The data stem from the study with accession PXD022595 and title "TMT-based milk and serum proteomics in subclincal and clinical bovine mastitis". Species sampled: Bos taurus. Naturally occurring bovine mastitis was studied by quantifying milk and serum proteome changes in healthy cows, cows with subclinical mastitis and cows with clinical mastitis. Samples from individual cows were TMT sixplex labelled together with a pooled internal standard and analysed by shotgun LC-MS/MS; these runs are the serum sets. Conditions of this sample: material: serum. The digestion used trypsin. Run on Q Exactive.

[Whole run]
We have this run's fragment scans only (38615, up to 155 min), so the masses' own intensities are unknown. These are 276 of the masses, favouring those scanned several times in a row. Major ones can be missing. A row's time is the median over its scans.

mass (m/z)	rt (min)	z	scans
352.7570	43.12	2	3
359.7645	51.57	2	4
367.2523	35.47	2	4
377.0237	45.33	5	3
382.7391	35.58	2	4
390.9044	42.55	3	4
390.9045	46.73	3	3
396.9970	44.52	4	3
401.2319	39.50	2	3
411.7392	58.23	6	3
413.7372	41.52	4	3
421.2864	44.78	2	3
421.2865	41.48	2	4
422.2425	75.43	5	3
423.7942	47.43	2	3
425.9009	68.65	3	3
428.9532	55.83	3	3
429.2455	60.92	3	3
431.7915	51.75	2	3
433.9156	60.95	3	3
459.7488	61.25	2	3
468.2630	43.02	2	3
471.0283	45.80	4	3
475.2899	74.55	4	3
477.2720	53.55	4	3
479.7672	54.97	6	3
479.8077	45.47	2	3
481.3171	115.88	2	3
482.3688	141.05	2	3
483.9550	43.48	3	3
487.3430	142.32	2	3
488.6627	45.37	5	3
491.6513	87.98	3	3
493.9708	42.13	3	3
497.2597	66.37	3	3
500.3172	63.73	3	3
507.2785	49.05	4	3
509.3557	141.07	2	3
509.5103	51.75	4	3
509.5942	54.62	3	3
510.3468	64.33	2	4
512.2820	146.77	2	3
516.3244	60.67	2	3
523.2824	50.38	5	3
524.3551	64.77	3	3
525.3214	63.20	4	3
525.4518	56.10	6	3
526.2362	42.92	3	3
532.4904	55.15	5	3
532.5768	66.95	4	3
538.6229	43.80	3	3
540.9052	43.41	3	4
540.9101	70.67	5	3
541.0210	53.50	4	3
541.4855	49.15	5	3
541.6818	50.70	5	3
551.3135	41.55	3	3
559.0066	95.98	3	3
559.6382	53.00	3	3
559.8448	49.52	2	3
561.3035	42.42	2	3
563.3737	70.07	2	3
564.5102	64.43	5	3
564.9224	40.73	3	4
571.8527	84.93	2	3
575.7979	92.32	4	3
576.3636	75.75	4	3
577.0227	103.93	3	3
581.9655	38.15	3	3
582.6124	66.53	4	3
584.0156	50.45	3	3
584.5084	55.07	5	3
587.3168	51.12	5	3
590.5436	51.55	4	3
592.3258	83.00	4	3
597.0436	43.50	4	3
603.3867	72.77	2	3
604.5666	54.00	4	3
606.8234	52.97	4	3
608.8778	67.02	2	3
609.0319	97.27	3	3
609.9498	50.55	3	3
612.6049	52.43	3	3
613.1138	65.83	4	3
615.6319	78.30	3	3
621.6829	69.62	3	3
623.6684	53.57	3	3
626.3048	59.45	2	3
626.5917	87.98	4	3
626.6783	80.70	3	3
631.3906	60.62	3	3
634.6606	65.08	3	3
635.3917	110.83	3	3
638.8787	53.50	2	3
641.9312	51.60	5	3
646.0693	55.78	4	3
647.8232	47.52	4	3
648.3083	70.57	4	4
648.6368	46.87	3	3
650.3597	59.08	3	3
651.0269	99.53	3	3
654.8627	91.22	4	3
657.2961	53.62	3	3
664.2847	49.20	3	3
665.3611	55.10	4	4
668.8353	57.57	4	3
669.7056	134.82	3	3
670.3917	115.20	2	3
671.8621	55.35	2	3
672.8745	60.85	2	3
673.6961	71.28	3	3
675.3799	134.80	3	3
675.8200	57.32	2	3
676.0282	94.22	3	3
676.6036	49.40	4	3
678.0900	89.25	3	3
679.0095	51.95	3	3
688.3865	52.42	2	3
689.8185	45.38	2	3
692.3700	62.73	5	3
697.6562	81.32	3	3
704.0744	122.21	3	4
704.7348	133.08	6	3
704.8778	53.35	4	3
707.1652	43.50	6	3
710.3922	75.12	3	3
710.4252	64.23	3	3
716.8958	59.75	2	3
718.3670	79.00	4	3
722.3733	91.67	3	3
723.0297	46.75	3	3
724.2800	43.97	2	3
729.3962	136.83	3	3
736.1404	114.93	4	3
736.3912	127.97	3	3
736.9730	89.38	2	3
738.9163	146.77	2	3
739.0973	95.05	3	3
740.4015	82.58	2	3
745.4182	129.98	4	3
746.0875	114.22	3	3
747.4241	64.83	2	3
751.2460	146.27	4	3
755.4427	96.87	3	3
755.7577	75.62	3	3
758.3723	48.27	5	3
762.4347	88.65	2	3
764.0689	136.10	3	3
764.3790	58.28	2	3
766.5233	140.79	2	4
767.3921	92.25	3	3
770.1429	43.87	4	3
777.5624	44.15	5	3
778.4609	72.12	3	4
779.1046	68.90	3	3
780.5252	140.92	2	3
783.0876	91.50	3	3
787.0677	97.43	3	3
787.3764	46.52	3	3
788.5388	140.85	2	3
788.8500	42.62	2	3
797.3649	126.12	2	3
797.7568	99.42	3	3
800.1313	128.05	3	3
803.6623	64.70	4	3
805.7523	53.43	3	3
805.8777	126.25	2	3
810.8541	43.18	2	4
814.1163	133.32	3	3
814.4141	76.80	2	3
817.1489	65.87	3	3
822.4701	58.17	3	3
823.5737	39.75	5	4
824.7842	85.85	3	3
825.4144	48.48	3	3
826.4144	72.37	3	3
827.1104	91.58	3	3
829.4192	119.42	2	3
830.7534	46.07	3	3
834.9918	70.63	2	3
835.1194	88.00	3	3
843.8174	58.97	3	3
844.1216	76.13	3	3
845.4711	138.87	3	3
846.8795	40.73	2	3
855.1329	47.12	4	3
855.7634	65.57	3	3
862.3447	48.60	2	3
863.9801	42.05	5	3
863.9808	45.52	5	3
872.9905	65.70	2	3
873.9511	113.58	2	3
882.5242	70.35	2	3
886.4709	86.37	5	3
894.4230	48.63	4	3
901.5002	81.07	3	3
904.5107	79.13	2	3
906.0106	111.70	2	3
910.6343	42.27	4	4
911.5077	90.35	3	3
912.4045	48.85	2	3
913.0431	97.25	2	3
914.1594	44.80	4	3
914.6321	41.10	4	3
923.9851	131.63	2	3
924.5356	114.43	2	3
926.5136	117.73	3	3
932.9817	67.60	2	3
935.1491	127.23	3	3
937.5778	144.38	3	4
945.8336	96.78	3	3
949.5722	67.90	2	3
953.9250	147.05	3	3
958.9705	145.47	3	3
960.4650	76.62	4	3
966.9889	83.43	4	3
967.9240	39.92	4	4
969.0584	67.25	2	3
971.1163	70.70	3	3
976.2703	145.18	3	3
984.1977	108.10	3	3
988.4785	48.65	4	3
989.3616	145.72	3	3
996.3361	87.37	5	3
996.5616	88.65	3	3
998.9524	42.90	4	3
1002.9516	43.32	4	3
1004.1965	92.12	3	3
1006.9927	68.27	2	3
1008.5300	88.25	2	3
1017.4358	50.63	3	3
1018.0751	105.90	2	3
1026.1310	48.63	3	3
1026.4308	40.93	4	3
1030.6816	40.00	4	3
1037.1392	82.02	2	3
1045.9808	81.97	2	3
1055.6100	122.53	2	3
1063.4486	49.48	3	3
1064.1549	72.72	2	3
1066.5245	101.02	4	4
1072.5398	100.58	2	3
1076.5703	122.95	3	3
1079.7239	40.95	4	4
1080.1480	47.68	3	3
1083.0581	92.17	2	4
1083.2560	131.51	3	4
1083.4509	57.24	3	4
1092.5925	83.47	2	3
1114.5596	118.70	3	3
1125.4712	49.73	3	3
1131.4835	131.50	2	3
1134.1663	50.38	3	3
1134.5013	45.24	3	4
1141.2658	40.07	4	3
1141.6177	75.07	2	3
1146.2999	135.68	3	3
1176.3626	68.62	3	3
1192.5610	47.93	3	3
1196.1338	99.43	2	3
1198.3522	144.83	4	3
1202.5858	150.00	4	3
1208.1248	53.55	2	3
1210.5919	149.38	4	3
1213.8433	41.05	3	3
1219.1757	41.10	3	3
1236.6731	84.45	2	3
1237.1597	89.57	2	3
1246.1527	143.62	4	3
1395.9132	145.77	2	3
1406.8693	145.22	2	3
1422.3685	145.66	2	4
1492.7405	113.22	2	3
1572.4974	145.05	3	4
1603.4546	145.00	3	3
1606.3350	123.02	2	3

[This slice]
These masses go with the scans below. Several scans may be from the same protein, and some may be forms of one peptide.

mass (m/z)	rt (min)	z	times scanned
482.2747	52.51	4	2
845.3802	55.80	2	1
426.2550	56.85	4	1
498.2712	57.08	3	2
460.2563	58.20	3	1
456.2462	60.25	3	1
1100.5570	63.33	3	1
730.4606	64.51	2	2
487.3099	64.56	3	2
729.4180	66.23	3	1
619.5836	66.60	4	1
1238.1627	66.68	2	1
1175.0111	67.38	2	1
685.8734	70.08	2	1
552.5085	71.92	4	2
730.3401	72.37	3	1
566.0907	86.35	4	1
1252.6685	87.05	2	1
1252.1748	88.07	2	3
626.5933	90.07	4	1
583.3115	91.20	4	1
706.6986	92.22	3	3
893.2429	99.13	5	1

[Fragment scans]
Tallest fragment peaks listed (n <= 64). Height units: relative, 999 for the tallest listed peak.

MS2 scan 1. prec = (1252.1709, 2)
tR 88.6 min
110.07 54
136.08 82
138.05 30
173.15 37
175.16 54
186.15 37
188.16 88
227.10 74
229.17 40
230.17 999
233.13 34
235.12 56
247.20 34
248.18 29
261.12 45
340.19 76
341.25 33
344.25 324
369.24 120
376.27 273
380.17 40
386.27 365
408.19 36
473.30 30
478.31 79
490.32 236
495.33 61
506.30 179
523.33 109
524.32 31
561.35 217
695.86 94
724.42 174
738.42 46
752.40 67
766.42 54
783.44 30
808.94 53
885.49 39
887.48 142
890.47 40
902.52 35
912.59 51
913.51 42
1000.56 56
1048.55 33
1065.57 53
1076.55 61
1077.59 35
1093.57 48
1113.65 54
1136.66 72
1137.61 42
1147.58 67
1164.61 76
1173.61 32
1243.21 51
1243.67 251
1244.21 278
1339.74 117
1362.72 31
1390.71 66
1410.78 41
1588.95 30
Best candidate: [+229.1629]-RHPYFYAPELLYYANK[+229.1629] [high]
Source protein: Albumin (ALB, P02769)
Peak assignments:
| m/z | ion |
|---|---|
| 110.07 | imm. H |
| 136.08 | imm. Y |
| 227.10 | int. PE |
| 230.17 | tag ion |
| 233.13 | int. PY-CO |
| 235.12 | int. HP |
| 261.12 | int. PY |
| 340.19 | int. PEL |
| 376.27 | y1 |
| 386.27 | b1 |
| 408.19 | int. PYF |
| 490.32 | y2 |
| 495.33 | a2 |
| 506.30 | b2-NH3 |
| 523.33 | b2 |
| 561.35 | y3 |
| 695.86 | b9^2+ |
| 724.42 | y4 |
| 752.40 | b10^2+ |
| 766.42 | b4-NH3 |
| 783.44 | b4 |
| 808.94 | b11^2+ |
| 887.48 | y5 |
| 890.47 | b12^2+ |
| 1000.56 | y6 |
| 1076.55 | b6-NH3 |
| 1093.57 | b6 |
| 1113.65 | y7 |
| 1147.58 | b7-NH3 |
| 1164.61 | b7 |
| 1243.67 | precursor-NH3^2+ |
| 1339.74 | y9 |
| 1362.72 | a9 |
| 1390.71 | b9 |
| 1410.78 | y10 |

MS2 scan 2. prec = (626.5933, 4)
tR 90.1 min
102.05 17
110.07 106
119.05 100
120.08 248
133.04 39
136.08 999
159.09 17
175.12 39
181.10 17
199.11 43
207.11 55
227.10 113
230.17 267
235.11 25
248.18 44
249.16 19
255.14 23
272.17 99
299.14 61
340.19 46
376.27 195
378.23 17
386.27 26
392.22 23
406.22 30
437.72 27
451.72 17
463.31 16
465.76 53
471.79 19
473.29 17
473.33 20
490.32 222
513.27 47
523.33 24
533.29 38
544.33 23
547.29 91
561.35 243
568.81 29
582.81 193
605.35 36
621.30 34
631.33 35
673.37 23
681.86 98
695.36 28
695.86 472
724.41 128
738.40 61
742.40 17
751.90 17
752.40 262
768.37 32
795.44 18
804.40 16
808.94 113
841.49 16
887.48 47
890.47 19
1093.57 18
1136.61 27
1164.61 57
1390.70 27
The same neutral mass as scan 1, in a different charge state. Recurring here: scan 1's b10^2+, b11^2+, b12^2+, y1, y2, y3, y4 and y5.
Best candidate: [+229.1629]-RHPYFYAPELLYYANK[+229.1629] [very high]
Source protein: Albumin (ALB, P02769)
Peak assignments:
| m/z | ion |
|---|---|
| 102.05 | imm. E |
| 110.07 | imm. H |
| 120.08 | imm. F |
| 136.08 | imm. Y |
| 199.11 | int. PE-CO |
| 207.11 | int. YA-CO |
| 227.10 | int. PE |
| 230.17 | tag ion |
| 235.11 | int. YA |
| 340.19 | int. PEL |
| 376.27 | y1 |
| 386.27 | b1 |
| 392.22 | b4^2+ |
| 465.76 | b5^2+ |
| 473.29 | y2-NH3 |
| 490.32 | y2 |
| 544.33 | y3-NH3 |
| 547.29 | b6^2+ |
| 561.35 | y3 |
| 582.81 | b7^2+ |
| 631.33 | b8^2+ |
| 695.86 | b9^2+ |
| 724.41 | y4 |
| 752.40 | b10^2+ |
| 808.94 | b11^2+ |
| 887.48 | y5 |
| 890.47 | b12^2+ |
| 1093.57 | b6 |
| 1136.61 | a7 |
| 1164.61 | b7 |
| 1390.70 | b9 |

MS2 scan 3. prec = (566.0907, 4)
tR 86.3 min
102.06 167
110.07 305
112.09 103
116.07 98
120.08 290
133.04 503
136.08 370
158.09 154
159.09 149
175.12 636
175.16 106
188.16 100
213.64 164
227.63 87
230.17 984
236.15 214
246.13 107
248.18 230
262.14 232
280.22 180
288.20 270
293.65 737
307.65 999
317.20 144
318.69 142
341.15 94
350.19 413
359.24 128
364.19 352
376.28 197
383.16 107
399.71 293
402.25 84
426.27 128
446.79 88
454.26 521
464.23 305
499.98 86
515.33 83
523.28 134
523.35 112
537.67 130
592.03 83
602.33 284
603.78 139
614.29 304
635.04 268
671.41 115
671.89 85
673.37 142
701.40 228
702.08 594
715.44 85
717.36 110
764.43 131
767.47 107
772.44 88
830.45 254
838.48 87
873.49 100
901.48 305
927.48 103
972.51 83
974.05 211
Best candidate: [+229.1629]-K[+229.1629]FWGK[+229.1629]YLYEIAR [very high]
Source protein: Albumin (ALB, P02769)
Peak assignments:
| m/z | ion |
|---|---|
| 102.06 | imm. E |
| 112.09 | imm. R-NH3 |
| 120.08 | imm. F |
| 136.08 | imm. Y |
| 158.09 | y1-NH3 |
| 159.09 | imm. W |
| 175.12 | y1 |
| 230.17 | tag ion |
| 359.24 | y3 |
| 499.98 | b6^3+ |
| 537.67 | b7^3+ |
| 592.03 | b8^3+ |
| 635.04 | b9^3+ |
| 764.43 | y6 |

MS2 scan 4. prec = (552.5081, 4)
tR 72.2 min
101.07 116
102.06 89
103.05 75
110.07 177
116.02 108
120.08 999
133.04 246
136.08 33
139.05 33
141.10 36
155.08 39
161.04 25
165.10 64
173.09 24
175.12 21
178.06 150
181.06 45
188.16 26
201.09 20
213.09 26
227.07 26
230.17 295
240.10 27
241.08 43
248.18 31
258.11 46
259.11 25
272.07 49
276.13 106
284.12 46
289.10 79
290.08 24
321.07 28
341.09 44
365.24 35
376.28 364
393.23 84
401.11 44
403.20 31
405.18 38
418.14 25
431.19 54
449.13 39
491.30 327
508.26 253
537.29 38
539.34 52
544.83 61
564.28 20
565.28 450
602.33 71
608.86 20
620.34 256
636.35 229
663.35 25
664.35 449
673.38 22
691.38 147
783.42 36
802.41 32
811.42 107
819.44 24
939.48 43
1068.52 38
Best candidate: [+229.1629]-YN[+0.9840]GVFQEC[+57.0215]C[+57.0215]QAEDK[+229.1629] [very high]
Source protein: Albumin (ALB, P02769)
Peak assignments:
| m/z | ion |
|---|---|
| 101.07 | imm. Q |
| 102.06 | imm. E |
| 120.08 | imm. F |
| 133.04 | imm. C(cam) |
| 136.08 | imm. Y |
| 173.09 | int. AE-CO |
| 201.09 | int. AE |
| 230.17 | tag ion |
| 240.10 | int. QE-H2O |
| 258.11 | int. QE |
| 276.13 | int. FQ |
| 289.10 | int. C[+57.0215]Q |
| 321.07 | int. C[+57.0215]C[+57.0215] |
| 365.24 | a1 |
| 376.28 | y1 |
| 393.23 | b1 |
| 405.18 | int. FQE |
| 418.14 | int. QEC[+57.0215] |
| 449.13 | int. C[+57.0215]C[+57.0215]Q |
| 491.30 | y2 |
| 508.26 | b2 |
| 537.29 | a3 |
| 565.28 | b3 |
| 602.33 | y3-H2O |
| 620.34 | y3 |
| 636.35 | a4 |
| 664.35 | b4 |
| 673.38 | y4-H2O |
| 691.38 | y4 |
| 783.42 | a5 |
| 802.41 | y5-NH3 |
| 811.42 | b5 |
| 819.44 | y5 |
| 939.48 | b6 |
| 1068.52 | b7 |

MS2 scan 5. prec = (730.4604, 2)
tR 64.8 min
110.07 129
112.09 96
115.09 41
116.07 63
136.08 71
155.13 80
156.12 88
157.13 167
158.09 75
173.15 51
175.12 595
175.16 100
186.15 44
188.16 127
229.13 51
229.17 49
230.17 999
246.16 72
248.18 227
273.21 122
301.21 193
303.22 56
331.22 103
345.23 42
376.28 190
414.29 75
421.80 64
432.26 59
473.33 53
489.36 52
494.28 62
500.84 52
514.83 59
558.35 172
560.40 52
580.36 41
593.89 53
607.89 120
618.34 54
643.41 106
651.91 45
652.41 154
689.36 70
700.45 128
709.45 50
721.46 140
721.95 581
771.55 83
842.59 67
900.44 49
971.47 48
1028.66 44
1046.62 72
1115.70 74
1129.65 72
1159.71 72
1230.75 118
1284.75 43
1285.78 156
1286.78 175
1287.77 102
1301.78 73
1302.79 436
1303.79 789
Best candidate: [+229.1629]-ALK[+229.1629]AWSVAR [very high]
Source protein: Albumin (ALB, P02769)
Peak assignments:
| m/z | ion |
|---|---|
| 112.09 | imm. R-NH3 |
| 158.09 | y1-NH3 |
| 175.12 | y1 |
| 229.13 | y2-NH3 |
| 230.17 | tag ion |
| 246.16 | y2 |
| 273.21 | a1 |
| 301.21 | b1 |
| 345.23 | y3 |
| 414.29 | b2 |
| 421.80 | b4^2+ |
| 432.26 | y4 |
| 514.83 | b5^2+ |
| 558.35 | b6^2+ |
| 580.36 | y8^2+ |
| 607.89 | b7^2+ |
| 618.34 | y5 |
| 643.41 | b8^2+ |
| 721.46 | precursor-H2O^2+ |
| 721.95 | precursor-NH3^2+ |
| 771.55 | b3 |
| 842.59 | b4 |
| 1028.66 | b5 |
| 1046.62 | y7 |
| 1115.70 | b6 |
| 1159.71 | y8 |

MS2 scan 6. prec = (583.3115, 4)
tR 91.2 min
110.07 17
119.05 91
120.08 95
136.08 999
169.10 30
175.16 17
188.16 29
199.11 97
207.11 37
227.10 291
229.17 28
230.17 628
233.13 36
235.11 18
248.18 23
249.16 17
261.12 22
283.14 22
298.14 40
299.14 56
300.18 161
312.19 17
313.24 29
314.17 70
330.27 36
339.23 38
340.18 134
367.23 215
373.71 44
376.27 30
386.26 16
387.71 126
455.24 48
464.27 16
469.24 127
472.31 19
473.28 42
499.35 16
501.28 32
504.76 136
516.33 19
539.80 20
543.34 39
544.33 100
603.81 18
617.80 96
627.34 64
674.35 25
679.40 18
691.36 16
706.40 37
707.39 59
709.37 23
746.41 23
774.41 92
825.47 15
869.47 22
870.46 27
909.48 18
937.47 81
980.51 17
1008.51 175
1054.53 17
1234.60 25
Best candidate: [+229.1629]-HPYFYAPELLYYAN[-17.0265]K[+229.1629] [moderate]
Source protein: Albumin (ALB, P02769), if the peptide is right
Peak assignments:
| m/z | ion |
|---|---|
| 110.07 | imm. H |
| 120.08 | imm. F |
| 136.08 | imm. Y |
| 169.10 | int. AP |
| 199.11 | int. PE-CO |
| 207.11 | int. YA-CO |
| 227.10 | int. PE |
| 230.17 | tag ion |
| 233.13 | int. PY-CO |
| 235.11 | int. YA |
| 261.12 | int. PY |
| 298.14 | int. APE |
| 314.17 | b3^2+ |
| 339.23 | a1 |
| 340.18 | int. PEL |
| 367.23 | b1 |
| 376.27 | y1 |
| 387.71 | b4^2+ |
| 469.24 | b5^2+ |
| 504.76 | b6^2+ |
| 544.33 | y3 |
| 617.80 | b8^2+ |
| 627.34 | b3 |
| 674.35 | b9^2+ |
| 707.39 | y4 |
| 746.41 | a4 |
| 774.41 | b4 |
| 870.46 | y5 |
| 909.48 | a5 |
| 937.47 | b5 |
| 980.51 | a6 |
| 1008.51 | b6 |
| 1234.60 | b8 |

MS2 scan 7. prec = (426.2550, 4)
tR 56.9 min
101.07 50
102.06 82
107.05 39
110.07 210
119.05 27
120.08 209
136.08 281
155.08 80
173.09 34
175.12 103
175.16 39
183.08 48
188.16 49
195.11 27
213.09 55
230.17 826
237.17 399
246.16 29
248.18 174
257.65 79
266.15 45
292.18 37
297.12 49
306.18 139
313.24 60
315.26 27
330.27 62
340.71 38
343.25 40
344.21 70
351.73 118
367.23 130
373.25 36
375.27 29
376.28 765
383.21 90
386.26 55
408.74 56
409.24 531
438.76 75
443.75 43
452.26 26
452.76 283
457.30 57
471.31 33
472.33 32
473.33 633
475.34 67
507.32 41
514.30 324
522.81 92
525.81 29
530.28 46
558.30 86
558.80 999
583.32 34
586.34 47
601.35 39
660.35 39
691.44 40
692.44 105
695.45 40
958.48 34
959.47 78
Best candidate: [+229.1629]-K[+229.1629]DDSPDLPK[+229.1629] [very high]
Source protein: Albumin (ALB, P02769)
Peak assignments:
| m/z | ion |
|---|---|
| 213.09 | int. PD |
| 230.17 | tag ion |
| 237.17 | y2^2+ |
| 351.73 | b2^2+ |
| 376.28 | y1 |
| 409.24 | b3^2+ |
| 443.75 | b4-H2O^2+ |
| 452.76 | b4^2+ |
| 473.33 | y2 |
| 558.30 | y8^2+ |
| 558.80 | b6^2+ |

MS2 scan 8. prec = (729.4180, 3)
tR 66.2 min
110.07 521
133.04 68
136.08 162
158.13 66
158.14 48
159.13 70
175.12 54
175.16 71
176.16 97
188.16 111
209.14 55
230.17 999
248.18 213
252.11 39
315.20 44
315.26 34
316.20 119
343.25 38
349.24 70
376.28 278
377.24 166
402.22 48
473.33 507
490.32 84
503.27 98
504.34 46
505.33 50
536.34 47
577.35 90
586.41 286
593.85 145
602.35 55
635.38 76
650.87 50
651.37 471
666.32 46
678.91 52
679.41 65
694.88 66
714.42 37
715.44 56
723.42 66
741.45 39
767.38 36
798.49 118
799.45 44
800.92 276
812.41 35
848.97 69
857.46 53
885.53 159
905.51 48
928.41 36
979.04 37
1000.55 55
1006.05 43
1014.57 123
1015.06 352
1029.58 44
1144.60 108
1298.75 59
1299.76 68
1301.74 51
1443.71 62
Relative to scan 7, this peptide measures about 484.24 Da heavier. The peaks in common include that scan's y1 and y2. Moved by the same mass, divided by the ion's charge: that scan's b2^2+ to 593.85 (b6^2+ here), b3^2+ to 651.37 (b7^2+ here), b4^2+ to 694.88 (b8^2+ here), b6^2+ to 800.92 (b10^2+ here).
Best candidate: [+229.1629]-FLSHK[+229.1629]DDSPDLPK[+229.1629] [very high]
Source protein: Albumin (ALB, P02769)
Peak assignments:
| m/z | ion |
|---|---|
| 110.07 | imm. H |
| 230.17 | tag ion |
| 349.24 | a1 |
| 376.28 | y1 |
| 377.24 | b1 |
| 473.33 | y2 |
| 490.32 | b2 |
| 536.34 | b5^2+ |
| 577.35 | b3 |
| 586.41 | y3 |
| 593.85 | b6^2+ |
| 651.37 | b7^2+ |
| 694.88 | b8^2+ |
| 714.42 | b4 |
| 723.42 | precursor-H2O^3+ |
| 798.49 | y5 |
| 800.92 | b10^2+ |
| 848.97 | y11^2+ |
| 857.46 | b11^2+ |
| 885.53 | y6 |
| 905.51 | y12^2+ |
| 1000.55 | y7 |

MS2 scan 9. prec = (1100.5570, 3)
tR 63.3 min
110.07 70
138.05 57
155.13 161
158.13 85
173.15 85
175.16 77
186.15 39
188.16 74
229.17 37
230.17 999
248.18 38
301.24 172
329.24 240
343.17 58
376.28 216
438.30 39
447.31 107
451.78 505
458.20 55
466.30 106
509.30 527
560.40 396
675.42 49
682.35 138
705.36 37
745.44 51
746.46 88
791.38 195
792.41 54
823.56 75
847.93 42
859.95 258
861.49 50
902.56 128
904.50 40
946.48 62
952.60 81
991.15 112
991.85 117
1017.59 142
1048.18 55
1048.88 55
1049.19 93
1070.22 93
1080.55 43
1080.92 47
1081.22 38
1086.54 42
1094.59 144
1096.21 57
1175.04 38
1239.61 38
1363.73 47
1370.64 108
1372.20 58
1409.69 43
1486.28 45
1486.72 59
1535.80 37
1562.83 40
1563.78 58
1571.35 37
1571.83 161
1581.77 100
Best candidate: [+229.1629]-VHK[+229.1629]EC[+57.0215]C[+57.0215]HGDLLEC[+57.0215]ADDRADLAK[+229.1629] [very high]
Source protein: Albumin (ALB, P02769)
Peak assignments:
| m/z | ion |
|---|---|
| 110.07 | imm. H |
| 230.17 | tag ion |
| 301.24 | a1 |
| 329.24 | b1 |
| 343.17 | int. DRA |
| 376.28 | y1 |
| 438.30 | a2 |
| 447.31 | y2 |
| 451.78 | y6^2+ |
| 458.20 | int. ADDR |
| 466.30 | b2 |
| 509.30 | y7^2+ |
| 560.40 | y3 |
| 675.42 | y4 |
| 682.35 | y10^2+ |
| 705.36 | b7^2+ |
| 746.46 | y5 |
| 791.38 | b9^2+ |
| 823.56 | b3 |
| 847.93 | b10^2+ |
| 859.95 | y13^2+ |
| 902.56 | y6 |
| 952.60 | b4 |
| 991.15 | y21^3+ |
| 1017.59 | y7 |
| 1370.64 | b19^2+ |
| 1581.77 | b9 |

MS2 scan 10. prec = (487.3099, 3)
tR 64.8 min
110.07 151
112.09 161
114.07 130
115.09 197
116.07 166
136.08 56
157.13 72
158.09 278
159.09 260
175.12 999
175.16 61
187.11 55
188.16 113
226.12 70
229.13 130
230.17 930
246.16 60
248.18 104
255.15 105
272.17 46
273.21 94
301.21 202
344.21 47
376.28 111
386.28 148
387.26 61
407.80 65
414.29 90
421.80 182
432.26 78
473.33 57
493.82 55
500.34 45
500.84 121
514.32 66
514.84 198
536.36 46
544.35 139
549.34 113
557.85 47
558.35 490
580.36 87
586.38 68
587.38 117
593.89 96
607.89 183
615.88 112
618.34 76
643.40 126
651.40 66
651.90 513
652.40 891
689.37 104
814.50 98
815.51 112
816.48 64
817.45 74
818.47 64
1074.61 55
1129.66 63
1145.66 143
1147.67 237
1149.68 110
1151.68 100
The same neutral mass as scan 5, in a different charge state and at about the same time. Recurring here: scan 5's b6^2+, b7^2+, b8^2+, y1, y2, y4, y5 and y8^2+.
Best candidate: [+229.1629]-ALK[+229.1629]AWSVAR [very high]
Source protein: Albumin (ALB, P02769)
Peak assignments:
| m/z | ion |
|---|---|
| 112.09 | imm. R-NH3 |
| 158.09 | y1-NH3 |
| 159.09 | imm. W |
| 175.12 | y1 |
| 229.13 | y2-NH3 |
| 230.17 | tag ion |
| 246.16 | y2 |
| 273.21 | a1 |
| 301.21 | b1 |
| 386.28 | b3^2+ |
| 414.29 | b2 |
| 421.80 | b4^2+ |
| 432.26 | y4 |
| 514.84 | b5^2+ |
| 549.34 | b6-H2O^2+ |
| 558.35 | b6^2+ |
| 580.36 | y8^2+ |
| 607.89 | b7^2+ |
| 618.34 | y5 |
| 643.40 | b8^2+ |
| 689.37 | y6 |

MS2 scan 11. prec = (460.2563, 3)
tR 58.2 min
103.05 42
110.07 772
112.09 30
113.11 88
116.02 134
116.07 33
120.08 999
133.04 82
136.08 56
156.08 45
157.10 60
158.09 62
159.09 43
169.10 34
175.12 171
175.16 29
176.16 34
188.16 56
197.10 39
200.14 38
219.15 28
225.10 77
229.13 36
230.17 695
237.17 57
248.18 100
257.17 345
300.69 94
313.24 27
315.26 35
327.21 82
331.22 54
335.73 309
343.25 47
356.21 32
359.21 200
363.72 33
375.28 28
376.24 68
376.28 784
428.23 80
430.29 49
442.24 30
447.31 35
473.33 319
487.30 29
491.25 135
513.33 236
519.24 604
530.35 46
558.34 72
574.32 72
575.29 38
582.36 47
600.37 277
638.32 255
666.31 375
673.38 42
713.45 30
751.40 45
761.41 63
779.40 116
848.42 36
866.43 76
Best candidate: [+229.1629]-EC[+57.0215]FLSHK[+229.1629] [very high]
Source protein: Albumin (ALB, P02769)
Peak assignments:
| m/z | ion |
|---|---|
| 110.07 | imm. H |
| 120.08 | imm. F |
| 133.04 | imm. C(cam) |
| 197.10 | int. SH-CO |
| 225.10 | int. SH |
| 230.17 | tag ion |
| 257.17 | y2^2+ |
| 300.69 | y3^2+ |
| 331.22 | a1 |
| 359.21 | b1 |
| 376.28 | y1 |
| 491.25 | a2 |
| 513.33 | y2 |
| 519.24 | b2 |
| 582.36 | y3-H2O |
| 600.37 | y3 |
| 638.32 | a3 |
| 666.31 | b3 |
| 713.45 | y4 |
| 751.40 | a4 |
| 779.40 | b4 |
| 848.42 | b5-H2O |
| 866.43 | b5 |

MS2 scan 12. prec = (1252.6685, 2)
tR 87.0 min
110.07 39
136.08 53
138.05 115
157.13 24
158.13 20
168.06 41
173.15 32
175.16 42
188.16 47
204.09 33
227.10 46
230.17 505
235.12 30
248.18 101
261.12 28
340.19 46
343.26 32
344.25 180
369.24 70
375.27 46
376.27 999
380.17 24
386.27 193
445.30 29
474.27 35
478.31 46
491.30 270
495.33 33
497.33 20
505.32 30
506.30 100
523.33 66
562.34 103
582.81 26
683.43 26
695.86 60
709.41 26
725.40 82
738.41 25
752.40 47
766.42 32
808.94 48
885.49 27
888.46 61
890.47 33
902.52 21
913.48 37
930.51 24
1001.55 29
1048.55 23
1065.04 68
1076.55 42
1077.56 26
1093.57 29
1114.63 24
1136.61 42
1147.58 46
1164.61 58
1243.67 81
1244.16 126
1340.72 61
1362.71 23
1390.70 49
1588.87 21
Compared with scan 2, the neutral mass is about 0.98 Da heavier. The peaks in common include that scan's b6, b7, b9, b9^2+, b10^2+, b11^2+, b12^2+ and y1. Shifted by that mass: scan 2's y2 to 491.30, y3 to 562.34, y4 to 725.40, y5 to 888.46.
Best candidate: [+229.1629]-RHPYFYAPELLYYAN[+0.9840]K[+229.1629] [very high]
Source protein: Albumin (ALB, P02769)
Peak assignments:
| m/z | ion |
|---|---|
| 110.07 | imm. H |
| 136.08 | imm. Y |
| 227.10 | int. PE |
| 230.17 | tag ion |
| 235.12 | int. HP |
| 261.12 | int. PY |
| 340.19 | int. PEL |
| 376.27 | y1 |
| 386.27 | b1 |
| 474.27 | y2-NH3 |
| 491.30 | y2 |
| 495.33 | a2 |
| 505.32 | b2-H2O |
| 506.30 | b2-NH3 |
| 523.33 | b2 |
| 562.34 | y3 |
| 695.86 | b9^2+ |
| 725.40 | y4 |
| 752.40 | b10^2+ |
| 766.42 | b4-NH3 |
| 808.94 | b11^2+ |
| 888.46 | y5 |
| 890.47 | b12^2+ |
| 902.52 | a5 |
| 913.48 | b5-NH3 |
| 930.51 | b5 |
| 1001.55 | y6 |
| 1065.04 | b15^2+ |
| 1076.55 | b6-NH3 |
| 1093.57 | b6 |
| 1114.63 | y7 |
| 1136.61 | a7 |
| 1147.58 | b7-NH3 |
| 1164.61 | b7 |
| 1243.67 | y8 |
| 1244.16 | precursor-NH3^2+ |
| 1340.72 | y9 |
| 1362.71 | a9 |
| 1390.70 | b9 |

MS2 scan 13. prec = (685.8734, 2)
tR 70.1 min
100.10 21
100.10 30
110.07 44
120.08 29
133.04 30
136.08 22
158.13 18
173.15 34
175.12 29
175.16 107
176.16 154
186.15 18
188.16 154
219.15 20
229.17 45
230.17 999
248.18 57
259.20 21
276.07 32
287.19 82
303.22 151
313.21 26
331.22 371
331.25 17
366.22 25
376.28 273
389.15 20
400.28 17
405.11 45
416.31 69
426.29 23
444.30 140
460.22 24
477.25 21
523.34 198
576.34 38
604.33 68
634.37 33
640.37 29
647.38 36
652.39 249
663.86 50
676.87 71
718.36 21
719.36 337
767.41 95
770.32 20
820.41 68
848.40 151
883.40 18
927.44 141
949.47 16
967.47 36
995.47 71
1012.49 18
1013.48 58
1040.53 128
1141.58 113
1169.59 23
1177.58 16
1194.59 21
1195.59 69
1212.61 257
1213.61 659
Best candidate: [+229.1629]-TLC[+57.0215]DEFK[+229.1629] [very high]
Source protein: Albumin (ALB, P02769)
Peak assignments:
| m/z | ion |
|---|---|
| 120.08 | imm. F |
| 133.04 | imm. C(cam) |
| 230.17 | tag ion |
| 276.07 | int. C[+57.0215]D |
| 303.22 | a1 |
| 331.22 | b1 |
| 376.28 | y1 |
| 389.15 | int. LC[+57.0215]D |
| 405.11 | int. C[+57.0215]DE |
| 416.31 | a2 |
| 426.29 | b2-H2O |
| 444.30 | b2 |
| 523.34 | y2 |
| 576.34 | a3 |
| 604.33 | b3 |
| 634.37 | y3-H2O |
| 652.39 | y3 |
| 676.87 | precursor-H2O^2+ |
| 719.36 | b4 |
| 767.41 | y4 |
| 820.41 | a5 |
| 848.40 | b5 |
| 927.44 | y5 |
| 967.47 | a6 |
| 995.47 | b6 |
| 1040.53 | y6 |

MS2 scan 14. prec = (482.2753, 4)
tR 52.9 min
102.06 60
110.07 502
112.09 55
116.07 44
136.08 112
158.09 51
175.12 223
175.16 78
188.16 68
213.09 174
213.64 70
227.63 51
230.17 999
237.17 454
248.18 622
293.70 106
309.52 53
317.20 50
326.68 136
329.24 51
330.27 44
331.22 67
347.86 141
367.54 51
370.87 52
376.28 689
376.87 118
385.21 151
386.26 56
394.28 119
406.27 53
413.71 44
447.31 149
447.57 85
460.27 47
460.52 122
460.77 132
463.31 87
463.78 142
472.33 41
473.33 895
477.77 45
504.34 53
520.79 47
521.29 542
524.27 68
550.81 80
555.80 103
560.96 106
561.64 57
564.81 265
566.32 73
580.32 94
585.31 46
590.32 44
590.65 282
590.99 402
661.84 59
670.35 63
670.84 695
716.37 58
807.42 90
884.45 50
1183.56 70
Against scan 7, this peptide measures about 224.08 Da heavier. Recurring here: scan 7's y1, y2 and y2^2+. Shifted by that mass, divided by the ion's charge: that scan's b2^2+ to 463.78 (b4^2+ here), b3^2+ to 521.29 (b5^2+ here), b4^2+ to 564.81 (b6^2+ here), b6^2+ to 670.84 (b8^2+ here).
Best candidate: [+229.1629]-SHK[+229.1629]DDSPDLPK[+229.1629] [very high]
Source protein: Albumin (ALB, P02769)
Peak assignments:
| m/z | ion |
|---|---|
| 110.07 | imm. H |
| 213.09 | int. PD |
| 227.63 | b2^2+ |
| 230.17 | tag ion |
| 237.17 | y2^2+ |
| 309.52 | b4^3+ |
| 317.20 | b1 |
| 347.86 | b5^3+ |
| 376.28 | y1 |
| 376.87 | b6^3+ |
| 406.27 | b3^2+ |
| 447.57 | b8^3+ |
| 463.78 | b4^2+ |
| 473.33 | y2 |
| 477.77 | precursor-H2O^4+ |
| 521.29 | b5^2+ |
| 555.80 | b6-H2O^2+ |
| 564.81 | b6^2+ |
| 661.84 | b8-H2O^2+ |
| 670.84 | b8^2+ |

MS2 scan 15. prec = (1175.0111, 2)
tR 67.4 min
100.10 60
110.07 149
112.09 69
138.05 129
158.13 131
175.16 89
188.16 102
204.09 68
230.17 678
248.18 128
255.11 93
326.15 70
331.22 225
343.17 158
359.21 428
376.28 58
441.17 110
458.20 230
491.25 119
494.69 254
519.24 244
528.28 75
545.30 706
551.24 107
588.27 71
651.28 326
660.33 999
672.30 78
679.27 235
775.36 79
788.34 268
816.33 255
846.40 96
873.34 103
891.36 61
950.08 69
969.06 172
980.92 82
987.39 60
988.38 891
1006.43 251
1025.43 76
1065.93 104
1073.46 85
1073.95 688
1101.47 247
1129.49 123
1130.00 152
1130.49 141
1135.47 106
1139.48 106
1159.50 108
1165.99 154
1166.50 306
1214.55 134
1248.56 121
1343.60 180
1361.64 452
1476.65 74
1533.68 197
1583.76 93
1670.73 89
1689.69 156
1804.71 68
Best candidate: [+229.1629]-EC[+57.0215]C[+57.0215]HGDLLEC[+57.0215]ADDRADLA [very high]
Source protein: Albumin (ALB, P02769)
Peak assignments:
| m/z | ion |
|---|---|
| 110.07 | imm. H |
| 112.09 | imm. R-NH3 |
| 230.17 | tag ion |
| 331.22 | a1 |
| 343.17 | int. DRA |
| 359.21 | b1 |
| 458.20 | int. ADDR |
| 491.25 | a2 |
| 519.24 | b2 |
| 528.28 | y5-NH3 |
| 545.30 | y5 |
| 651.28 | a3 |
| 660.33 | y6 |
| 672.30 | b9^2+ |
| 679.27 | b3 |
| 775.36 | y7 |
| 788.34 | a4 |
| 816.33 | b4 |
| 846.40 | y8 |
| 873.34 | b5 |
| 980.92 | b14^2+ |
| 987.39 | y17-NH3^2+ |
| 988.38 | b6 |
| 1006.43 | y9 |
| 1073.95 | b16^2+ |
| 1101.47 | b7 |
| 1130.49 | b17^2+ |
| 1135.47 | y10 |
| 1165.99 | precursor-H2O^2+ |
| 1166.50 | precursor-NH3^2+ |
| 1214.55 | b8 |
| 1248.56 | y11 |
| 1343.60 | b9 |
| 1361.64 | y12 |
| 1476.65 | y13 |
| 1533.68 | y14 |
| 1670.73 | y15 |
| 1689.69 | b12 |
| 1804.71 | b13 |

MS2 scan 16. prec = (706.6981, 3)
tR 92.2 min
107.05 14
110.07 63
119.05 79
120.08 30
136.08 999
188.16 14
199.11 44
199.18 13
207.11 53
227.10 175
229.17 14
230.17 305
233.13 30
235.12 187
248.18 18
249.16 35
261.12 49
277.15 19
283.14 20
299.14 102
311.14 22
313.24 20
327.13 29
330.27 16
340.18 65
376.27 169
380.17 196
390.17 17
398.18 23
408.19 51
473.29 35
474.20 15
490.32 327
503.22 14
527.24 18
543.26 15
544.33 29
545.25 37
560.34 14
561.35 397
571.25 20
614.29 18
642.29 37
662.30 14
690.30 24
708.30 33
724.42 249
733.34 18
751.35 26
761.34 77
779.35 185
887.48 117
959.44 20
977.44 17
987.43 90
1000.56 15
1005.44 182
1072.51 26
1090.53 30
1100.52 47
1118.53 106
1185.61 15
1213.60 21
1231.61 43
Relative to scan 1, this peptide measures about 385.25 Da lighter. Recurring here: scan 1's y1, y2, y3, y4, y5 and y6. Moved by the same mass, divided by the ion's charge: scan 1's b7 to 779.35 (b6 here), b9 to 1005.44 (b8 here), b9^2+ to 503.22 (b8^2+ here).
Best candidate: HPYFYAPELLYYANK[+229.1629] [very high]
Source protein: Albumin (ALB, P02769)
Peak assignments:
| m/z | ion |
|---|---|
| 110.07 | imm. H |
| 120.08 | imm. F |
| 136.08 | imm. Y |
| 199.11 | int. PE-CO |
| 227.10 | int. PE |
| 230.17 | tag ion |
| 233.13 | int. PY-CO |
| 235.12 | b2 |
| 249.16 | int. LY-CO |
| 261.12 | int. PY |
| 277.15 | int. LY |
| 283.14 | int. YF-CO |
| 299.14 | int. YY-CO |
| 311.14 | int. YF |
| 327.13 | int. YY |
| 340.18 | int. PEL |
| 376.27 | y1 |
| 380.17 | b3-H2O |
| 390.17 | b6^2+ |
| 398.18 | b3 |
| 408.19 | int. PYF |
| 473.29 | y2-NH3 |
| 474.20 | int. YFY |
| 490.32 | y2 |
| 503.22 | b8^2+ |
| 527.24 | b4-H2O |
| 544.33 | y3-NH3 |
| 545.25 | b4 |
| 561.35 | y3 |
| 571.25 | int. PYFY |
| 642.29 | int. PYFYA |
| 690.30 | b5-H2O |
| 724.42 | y4 |
| 751.35 | a6 |
| 761.34 | b6-H2O |
| 779.35 | b6 |
| 887.48 | y5 |
| 977.44 | a8 |
| 987.43 | b8-H2O |
| 1000.56 | y6 |
| 1005.44 | b8 |
| 1090.53 | a9 |
| 1100.52 | b9-H2O |
| 1118.53 | b9 |
| 1213.60 | b10-H2O |
| 1231.61 | b10 |

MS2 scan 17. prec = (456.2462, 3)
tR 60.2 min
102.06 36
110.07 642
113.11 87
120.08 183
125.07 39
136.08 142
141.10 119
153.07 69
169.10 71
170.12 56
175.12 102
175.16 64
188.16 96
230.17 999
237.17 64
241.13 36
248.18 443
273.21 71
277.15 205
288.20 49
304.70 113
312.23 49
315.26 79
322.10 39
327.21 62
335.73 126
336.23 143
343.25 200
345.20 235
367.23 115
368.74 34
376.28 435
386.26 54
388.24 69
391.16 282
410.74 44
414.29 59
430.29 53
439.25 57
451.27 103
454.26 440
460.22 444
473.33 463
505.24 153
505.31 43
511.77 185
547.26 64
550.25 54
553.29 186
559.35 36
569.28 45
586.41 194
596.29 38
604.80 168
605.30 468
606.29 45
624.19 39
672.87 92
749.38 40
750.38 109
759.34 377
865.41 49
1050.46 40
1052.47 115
Relative to scan 7, the neutral mass is about 335.27 Da lighter. Shared peaks include that scan's y1, y2 and y2^2+.
Best candidate: [+229.1629]-DDSPDLPK[+229.1629] + a sodium ion in place of a proton (+21.982 Da) (site open) [high]
Source protein: Albumin (ALB, P02769)
Peak assignments:
| m/z | ion |
|---|---|
| 230.17 | tag ion |
| 237.17 | y2^2+ |
| 322.10 | int. SPD[+21.9819] |
| 345.20 | b1 |
| 376.28 | y1 |
| 410.74 | y5^2+ |
| 454.26 | y6^2+ |
| 460.22 | b2 |
| 473.33 | y2 |
| 511.77 | y7^2+ |
| 547.26 | b3 |
| 586.41 | y3 |

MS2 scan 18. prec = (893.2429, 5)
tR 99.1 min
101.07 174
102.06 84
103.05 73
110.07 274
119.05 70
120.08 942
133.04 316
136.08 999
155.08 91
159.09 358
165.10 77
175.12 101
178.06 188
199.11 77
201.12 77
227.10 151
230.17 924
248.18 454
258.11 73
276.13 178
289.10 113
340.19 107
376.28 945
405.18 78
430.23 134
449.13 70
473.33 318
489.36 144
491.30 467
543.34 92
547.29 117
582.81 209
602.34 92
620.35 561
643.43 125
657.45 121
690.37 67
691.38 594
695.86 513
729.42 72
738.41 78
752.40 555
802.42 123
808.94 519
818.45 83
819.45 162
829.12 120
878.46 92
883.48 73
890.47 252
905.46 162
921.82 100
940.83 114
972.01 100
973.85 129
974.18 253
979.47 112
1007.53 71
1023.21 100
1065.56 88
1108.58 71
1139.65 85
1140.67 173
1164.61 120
Compared with scan 12, this peptide measures about 1957.86 Da heavier. Recurring here: that scan's b7, b9^2+, b10^2+, b11^2+, b12^2+ and y1.
Best candidate: [+229.1629]-RHPYFYAPELLYYANK[+229.1629]YN[+0.9840]GVFQEC[+57.0215]C[+57.0215]QAEDK[+229.1629] [moderate] / [+229.1629]-RHPYFYAPELLYYAN[+0.9840]K[+229.1629]YNGVFQEC[+57.0215]C[+57.0215]QAEDK[+229.1629] [very low] / [+229.1629]-RHPYFYAPELLYYANK[+229.1629]YNGVFQEC[+57.0215]C[+57.0215]QAEDK[+229.1629] at M+1 [very low]
Source protein: Albumin (ALB, P02769)
Peak assignments, taking the likeliest candidate:
| m/z | ion |
|---|---|
| 101.07 | imm. Q |
| 102.06 | imm. E |
| 110.07 | imm. H |
| 120.08 | imm. F |
| 133.04 | imm. C(cam) |
| 136.08 | imm. Y |
| 199.11 | int. PE-CO |
| 227.10 | int. PE |
| 230.17 | tag ion |
| 258.11 | int. QE |
| 276.13 | int. FQ |
| 289.10 | int. C[+57.0215]Q |
| 340.19 | int. PEL |
| 376.28 | y1 |
| 405.18 | int. FQE |
| 449.13 | int. C[+57.0215]C[+57.0215]Q |
| 491.30 | y2 |
| 547.29 | b6^2+ |
| 582.81 | b7^2+ |
| 602.34 | y3-H2O |
| 620.35 | y3 |
| 691.38 | y4 |
| 695.86 | b9^2+ |
| 752.40 | b10^2+ |
| 802.42 | y5-NH3 |
| 808.94 | b11^2+ |
| 819.45 | y5 |
| 829.12 | b16^3+ |
| 883.48 | b17^3+ |
| 890.47 | b12^2+ |
| 921.82 | b18^3+ |
| 940.83 | b19^3+ |
| 972.01 | b13^2+ |
| 973.85 | b20^3+ |
| 974.18 | b20^3+ 13C |
| 979.47 | y6 |
| 1007.53 | b14^2+ |
| 1065.56 | b22^3+ |
| 1108.58 | b23^3+ |
| 1164.61 | b7 |

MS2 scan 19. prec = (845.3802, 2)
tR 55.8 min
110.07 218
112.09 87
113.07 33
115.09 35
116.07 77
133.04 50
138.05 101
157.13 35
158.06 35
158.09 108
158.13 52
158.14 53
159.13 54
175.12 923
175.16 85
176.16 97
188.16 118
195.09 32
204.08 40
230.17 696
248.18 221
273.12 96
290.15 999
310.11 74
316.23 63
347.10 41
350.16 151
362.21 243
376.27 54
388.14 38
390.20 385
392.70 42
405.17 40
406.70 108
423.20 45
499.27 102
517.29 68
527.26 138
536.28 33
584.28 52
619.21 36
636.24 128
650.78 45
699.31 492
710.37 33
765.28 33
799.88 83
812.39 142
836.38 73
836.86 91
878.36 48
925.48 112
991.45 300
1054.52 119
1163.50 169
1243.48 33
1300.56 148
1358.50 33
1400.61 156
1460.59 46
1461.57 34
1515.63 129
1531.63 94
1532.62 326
Best candidate: [+229.1629]-C[+57.0215]HGDLLEC[+57.0215]ADDR [very high]
Source protein: Albumin (ALB, P02769)
Peak assignments:
| m/z | ion |
|---|---|
| 110.07 | imm. H |
| 112.09 | imm. R-NH3 |
| 133.04 | imm. C(cam) |
| 158.09 | y1-NH3 |
| 175.12 | y1 |
| 195.09 | int. HG |
| 230.17 | tag ion |
| 273.12 | y2-NH3 |
| 290.15 | y2 |
| 310.11 | int. HGD |
| 347.10 | int. C[+57.0215]AD |
| 362.21 | a1 |
| 388.14 | y3-NH3 |
| 390.20 | b1 |
| 405.17 | y3 |
| 423.20 | int. HGDL |
| 499.27 | a2 |
| 527.26 | b2 |
| 584.28 | b3 |
| 619.21 | y5-NH3 |
| 636.24 | y5 |
| 650.78 | y11^2+ |
| 699.31 | b4 |
| 765.28 | y6 |
| 812.39 | b5 |
| 836.38 | precursor-H2O^2+ |
| 836.86 | precursor-NH3^2+ |
| 925.48 | b6 |
| 991.45 | y8 |
| 1054.52 | b7 |
| 1163.50 | y10 |
| 1300.56 | y11 |
| 1400.61 | b10 |
| 1515.63 | b11 |

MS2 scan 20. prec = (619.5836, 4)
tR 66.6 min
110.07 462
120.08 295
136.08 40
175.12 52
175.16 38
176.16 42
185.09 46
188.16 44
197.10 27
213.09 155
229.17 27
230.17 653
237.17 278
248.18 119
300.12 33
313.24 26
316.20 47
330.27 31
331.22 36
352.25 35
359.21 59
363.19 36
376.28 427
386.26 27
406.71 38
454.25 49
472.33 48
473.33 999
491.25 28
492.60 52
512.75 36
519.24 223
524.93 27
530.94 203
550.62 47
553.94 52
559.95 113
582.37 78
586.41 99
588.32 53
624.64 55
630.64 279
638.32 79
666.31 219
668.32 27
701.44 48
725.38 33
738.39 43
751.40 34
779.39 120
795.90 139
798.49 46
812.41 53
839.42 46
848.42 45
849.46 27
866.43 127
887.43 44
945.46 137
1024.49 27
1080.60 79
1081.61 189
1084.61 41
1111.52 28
Compared with scan 8, this peptide measures about 289.07 Da heavier. Recurring here: that scan's y1, y2, y3 and y5. Moved by the same mass, divided by the ion's charge: scan 8's b1 to 666.31 (b3 here), b2 to 779.39 (b4 here), b3 to 866.43 (b5 here), b6^2+ to 738.39 (b8^2+ here), b7^2+ to 795.90 (b9^2+ here).
Best candidate: [+229.1629]-EC[+57.0215]FLSHK[+229.1629]DDSPDLPK[+229.1629] [very high]
Source protein: Albumin (ALB, P02769)
Peak assignments:
| m/z | ion |
|---|---|
| 110.07 | imm. H |
| 120.08 | imm. F |
| 185.09 | int. SP |
| 213.09 | int. PD |
| 230.17 | tag ion |
| 237.17 | y2^2+ |
| 300.12 | int. DSP |
| 331.22 | a1 |
| 359.21 | b1 |
| 376.28 | y1 |
| 454.25 | b7^3+ |
| 473.33 | y2 |
| 491.25 | a2 |
| 492.60 | b8^3+ |
| 519.24 | b2 |
| 530.94 | b9^3+ |
| 559.95 | b10^3+ |
| 586.41 | y3 |
| 588.32 | int. K[+229.1629]DD |
| 630.64 | b12^3+ |
| 638.32 | a3 |
| 666.31 | b3 |
| 701.44 | y4 |
| 725.38 | int. HK[+229.1629]DD |
| 738.39 | b8^2+ |
| 751.40 | a4 |
| 779.39 | b4 |
| 795.90 | b9^2+ |
| 798.49 | y5 |
| 839.42 | b10^2+ |
| 848.42 | b5-H2O |
| 866.43 | b5 |
| 945.46 | b12^2+ |

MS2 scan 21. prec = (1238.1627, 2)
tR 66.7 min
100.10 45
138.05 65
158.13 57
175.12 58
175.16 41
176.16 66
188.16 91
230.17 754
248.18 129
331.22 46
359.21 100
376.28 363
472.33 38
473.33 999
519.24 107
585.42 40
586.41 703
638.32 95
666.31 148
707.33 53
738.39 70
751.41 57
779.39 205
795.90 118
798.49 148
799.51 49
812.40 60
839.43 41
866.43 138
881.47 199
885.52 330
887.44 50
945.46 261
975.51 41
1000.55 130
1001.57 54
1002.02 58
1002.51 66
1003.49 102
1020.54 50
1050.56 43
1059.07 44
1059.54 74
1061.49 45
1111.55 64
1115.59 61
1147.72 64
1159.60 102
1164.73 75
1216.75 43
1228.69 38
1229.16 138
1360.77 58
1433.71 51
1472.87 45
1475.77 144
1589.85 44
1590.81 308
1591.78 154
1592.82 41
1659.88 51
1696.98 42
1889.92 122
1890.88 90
Same neutral mass as scan 20, in a different charge state and at about the same time. Shared peaks include that scan's b8^2+, b9^2+, b10^2+, b12^2+, y1, y2, y3 and y5.
Best candidate: [+229.1629]-EC[+57.0215]FLSHK[+229.1629]DDSPDLPK[+229.1629] [very high]
Source protein: Albumin (ALB, P02769)
Peak assignments:
| m/z | ion |
|---|---|
| 230.17 | tag ion |
| 331.22 | a1 |
| 359.21 | b1 |
| 376.28 | y1 |
| 473.33 | y2 |
| 519.24 | b2 |
| 586.41 | y3 |
| 638.32 | a3 |
| 666.31 | b3 |
| 738.39 | b8^2+ |
| 779.39 | b4 |
| 795.90 | b9^2+ |
| 798.49 | y5 |
| 839.43 | b10^2+ |
| 866.43 | b5 |
| 885.52 | y6 |
| 945.46 | b12^2+ |
| 1000.55 | y7 |
| 1003.49 | b6 |
| 1050.56 | y14-NH3^2+ |
| 1059.07 | y14^2+ |
| 1115.59 | y8 |
| 1229.16 | precursor-H2O^2+ |
| 1360.77 | b7 |
| 1475.77 | b8 |
| 1590.81 | b9 |
| 1889.92 | b12 |

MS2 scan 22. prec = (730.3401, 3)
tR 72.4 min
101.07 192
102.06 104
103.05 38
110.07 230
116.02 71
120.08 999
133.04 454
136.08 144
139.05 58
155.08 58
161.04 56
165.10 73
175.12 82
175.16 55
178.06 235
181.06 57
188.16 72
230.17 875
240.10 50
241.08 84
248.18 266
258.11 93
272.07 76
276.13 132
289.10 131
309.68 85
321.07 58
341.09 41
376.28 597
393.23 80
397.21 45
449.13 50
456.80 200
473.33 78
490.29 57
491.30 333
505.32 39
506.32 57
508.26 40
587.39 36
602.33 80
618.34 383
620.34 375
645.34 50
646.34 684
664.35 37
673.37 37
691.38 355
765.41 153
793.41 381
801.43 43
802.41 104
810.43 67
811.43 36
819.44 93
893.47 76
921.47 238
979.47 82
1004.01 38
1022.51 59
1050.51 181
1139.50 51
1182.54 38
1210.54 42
Against scan 4, this peptide measures about 18.00 Da lighter. The peaks in common include that scan's b1, y1, y2, y3, y4 and y5. Moved by the same mass: that scan's b4 to 646.34, b5 to 793.41, b6 to 921.47, b7 to 1050.51.
Best candidate: [+229.1629]-YN[-17.0265]GVFQEC[+57.0215]C[+57.0215]QAEDK[+229.1629] [moderate]
Source protein: Albumin (ALB, P02769), if the peptide is right
Peak assignments:
| m/z | ion |
|---|---|
| 101.07 | imm. Q |
| 102.06 | imm. E |
| 120.08 | imm. F |
| 133.04 | imm. C(cam) |
| 136.08 | imm. Y |
| 230.17 | tag ion |
| 240.10 | int. QE-H2O |
| 258.11 | int. QE |
| 276.13 | int. FQ |
| 289.10 | int. C[+57.0215]Q |
| 321.07 | int. C[+57.0215]C[+57.0215] |
| 376.28 | y1 |
| 393.23 | b1 |
| 449.13 | int. C[+57.0215]C[+57.0215]Q |
| 491.30 | y2 |
| 602.33 | y3-H2O |
| 618.34 | a4 |
| 620.34 | y3 |
| 646.34 | b4 |
| 673.37 | y4-H2O |
| 691.38 | y4 |
| 765.41 | a5 |
| 793.41 | b5 |
| 801.43 | y5-H2O |
| 802.41 | y5-NH3 |
| 819.44 | y5 |
| 893.47 | a6 |
| 921.47 | b6 |
| 979.47 | y6 |
| 1022.51 | a7 |
| 1050.51 | b7 |
| 1139.50 | y7 |
| 1182.54 | a8 |
| 1210.54 | b8 |

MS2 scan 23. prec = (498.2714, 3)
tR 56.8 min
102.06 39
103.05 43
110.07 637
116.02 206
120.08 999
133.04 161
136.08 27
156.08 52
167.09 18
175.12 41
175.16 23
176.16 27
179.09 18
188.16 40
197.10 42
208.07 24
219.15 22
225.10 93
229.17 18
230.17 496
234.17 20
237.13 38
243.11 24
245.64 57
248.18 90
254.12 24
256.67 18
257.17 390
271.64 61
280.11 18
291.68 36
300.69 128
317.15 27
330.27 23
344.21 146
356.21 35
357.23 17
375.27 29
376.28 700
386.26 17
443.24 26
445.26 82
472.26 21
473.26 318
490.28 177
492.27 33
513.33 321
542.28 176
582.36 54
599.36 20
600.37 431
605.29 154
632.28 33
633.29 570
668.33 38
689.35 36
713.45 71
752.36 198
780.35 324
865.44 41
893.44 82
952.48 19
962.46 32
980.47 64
Against scan 11, this peptide measures about 114.05 Da heavier. Recurring here: scan 11's y1, y2, y2^2+, y3, y3^2+ and y4. Moved by the same mass: that scan's b1 to 473.26 (b2 here), b2 to 633.29 (b3 here), b3 to 780.35 (b4 here), b4 to 893.44 (b5 here), b5 to 980.47 (b6 here).
Best candidate: [+229.1629]-NEC[+57.0215]FLSHK[+229.1629] [very high]
Source protein: Albumin (ALB, P02769)
Peak assignments:
| m/z | ion |
|---|---|
| 102.06 | imm. E |
| 110.07 | imm. H |
| 120.08 | imm. F |
| 133.04 | imm. C(cam) |
| 197.10 | int. SH-CO |
| 225.10 | int. SH |
| 230.17 | tag ion |
| 257.17 | y2^2+ |
| 291.68 | y3-H2O^2+ |
| 300.69 | y3^2+ |
| 344.21 | b1 |
| 357.23 | y4^2+ |
| 376.28 | y1 |
| 445.26 | a2 |
| 473.26 | b2 |
| 492.27 | precursor-H2O^3+ |
| 513.33 | y2 |
| 582.36 | y3-H2O |
| 600.37 | y3 |
| 605.29 | a3 |
| 633.29 | b3 |
| 713.45 | y4 |
| 752.36 | a4 |
| 780.35 | b4 |
| 865.44 | a5 |
| 893.44 | b5 |
| 952.48 | a6 |
| 962.46 | b6-H2O |
| 980.47 | b6 |

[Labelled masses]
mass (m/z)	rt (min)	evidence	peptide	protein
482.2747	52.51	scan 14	[+229.1629]-SHK[+229.1629]DDSPDLPK[+229.1629]	ALB
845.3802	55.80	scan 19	[+229.1629]-C[+57.0215]HGDLLEC[+57.0215]ADDR	ALB
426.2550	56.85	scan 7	[+229.1629]-K[+229.1629]DDSPDLPK[+229.1629]	ALB
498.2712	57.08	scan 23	[+229.1629]-NEC[+57.0215]FLSHK[+229.1629]	ALB
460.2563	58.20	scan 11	[+229.1629]-EC[+57.0215]FLSHK[+229.1629]	ALB
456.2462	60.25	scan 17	[+229.1629]-DDSPDLPK[+229.1629], carrying a sodium ion in place of a proton (+21.982 Da) at an undetermined site	ALB
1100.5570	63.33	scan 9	[+229.1629]-VHK[+229.1629]EC[+57.0215]C[+57.0215]HGDLLEC[+57.0215]ADDRADLAK[+229.1629]	ALB
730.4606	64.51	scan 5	[+229.1629]-ALK[+229.1629]AWSVAR	ALB
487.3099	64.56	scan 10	[+229.1629]-ALK[+229.1629]AWSVAR	ALB
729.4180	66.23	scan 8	[+229.1629]-FLSHK[+229.1629]DDSPDLPK[+229.1629]	ALB
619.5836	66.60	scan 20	[+229.1629]-EC[+57.0215]FLSHK[+229.1629]DDSPDLPK[+229.1629]	ALB
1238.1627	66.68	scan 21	[+229.1629]-EC[+57.0215]FLSHK[+229.1629]DDSPDLPK[+229.1629]	ALB
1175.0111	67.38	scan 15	[+229.1629]-EC[+57.0215]C[+57.0215]HGDLLEC[+57.0215]ADDRADLA	ALB
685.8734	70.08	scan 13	[+229.1629]-TLC[+57.0215]DEFK[+229.1629]	ALB
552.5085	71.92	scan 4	[+229.1629]-YN[+0.9840]GVFQEC[+57.0215]C[+57.0215]QAEDK[+229.1629]	ALB
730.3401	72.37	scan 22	[+229.1629]-YN[-17.0265]GVFQEC[+57.0215]C[+57.0215]QAEDK[+229.1629] (uncertain)	ALB, if the peptide is right
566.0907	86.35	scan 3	[+229.1629]-K[+229.1629]FWGK[+229.1629]YLYEIAR	ALB
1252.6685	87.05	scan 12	[+229.1629]-RHPYFYAPELLYYAN[+0.9840]K[+229.1629]	ALB
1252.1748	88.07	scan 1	[+229.1629]-RHPYFYAPELLYYANK[+229.1629]	ALB
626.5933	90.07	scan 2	[+229.1629]-RHPYFYAPELLYYANK[+229.1629]	ALB
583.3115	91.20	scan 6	[+229.1629]-HPYFYAPELLYYAN[-17.0265]K[+229.1629] (uncertain)	ALB, if the peptide is right
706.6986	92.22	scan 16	HPYFYAPELLYYANK[+229.1629]	ALB
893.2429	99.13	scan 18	[+229.1629]-RHPYFYAPELLYYANK[+229.1629]YN[+0.9840]GVFQEC[+57.0215]C[+57.0215]QAEDK[+229.1629] (modification uncertain)	ALB

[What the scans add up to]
- Scans 1, 2, 3, 4, 5, 7, 8, 9, 10, 11, 12, 13, 14, 15, 16, 17, 18, 19, 20, 21 and 23: 17 peptides of Albumin (ALB, P02769). These scans cover residues 123-138, 145-151, 156-197, 233-241 and 264-285 of its 607 residues. Scans 6 and 22 may belong here too.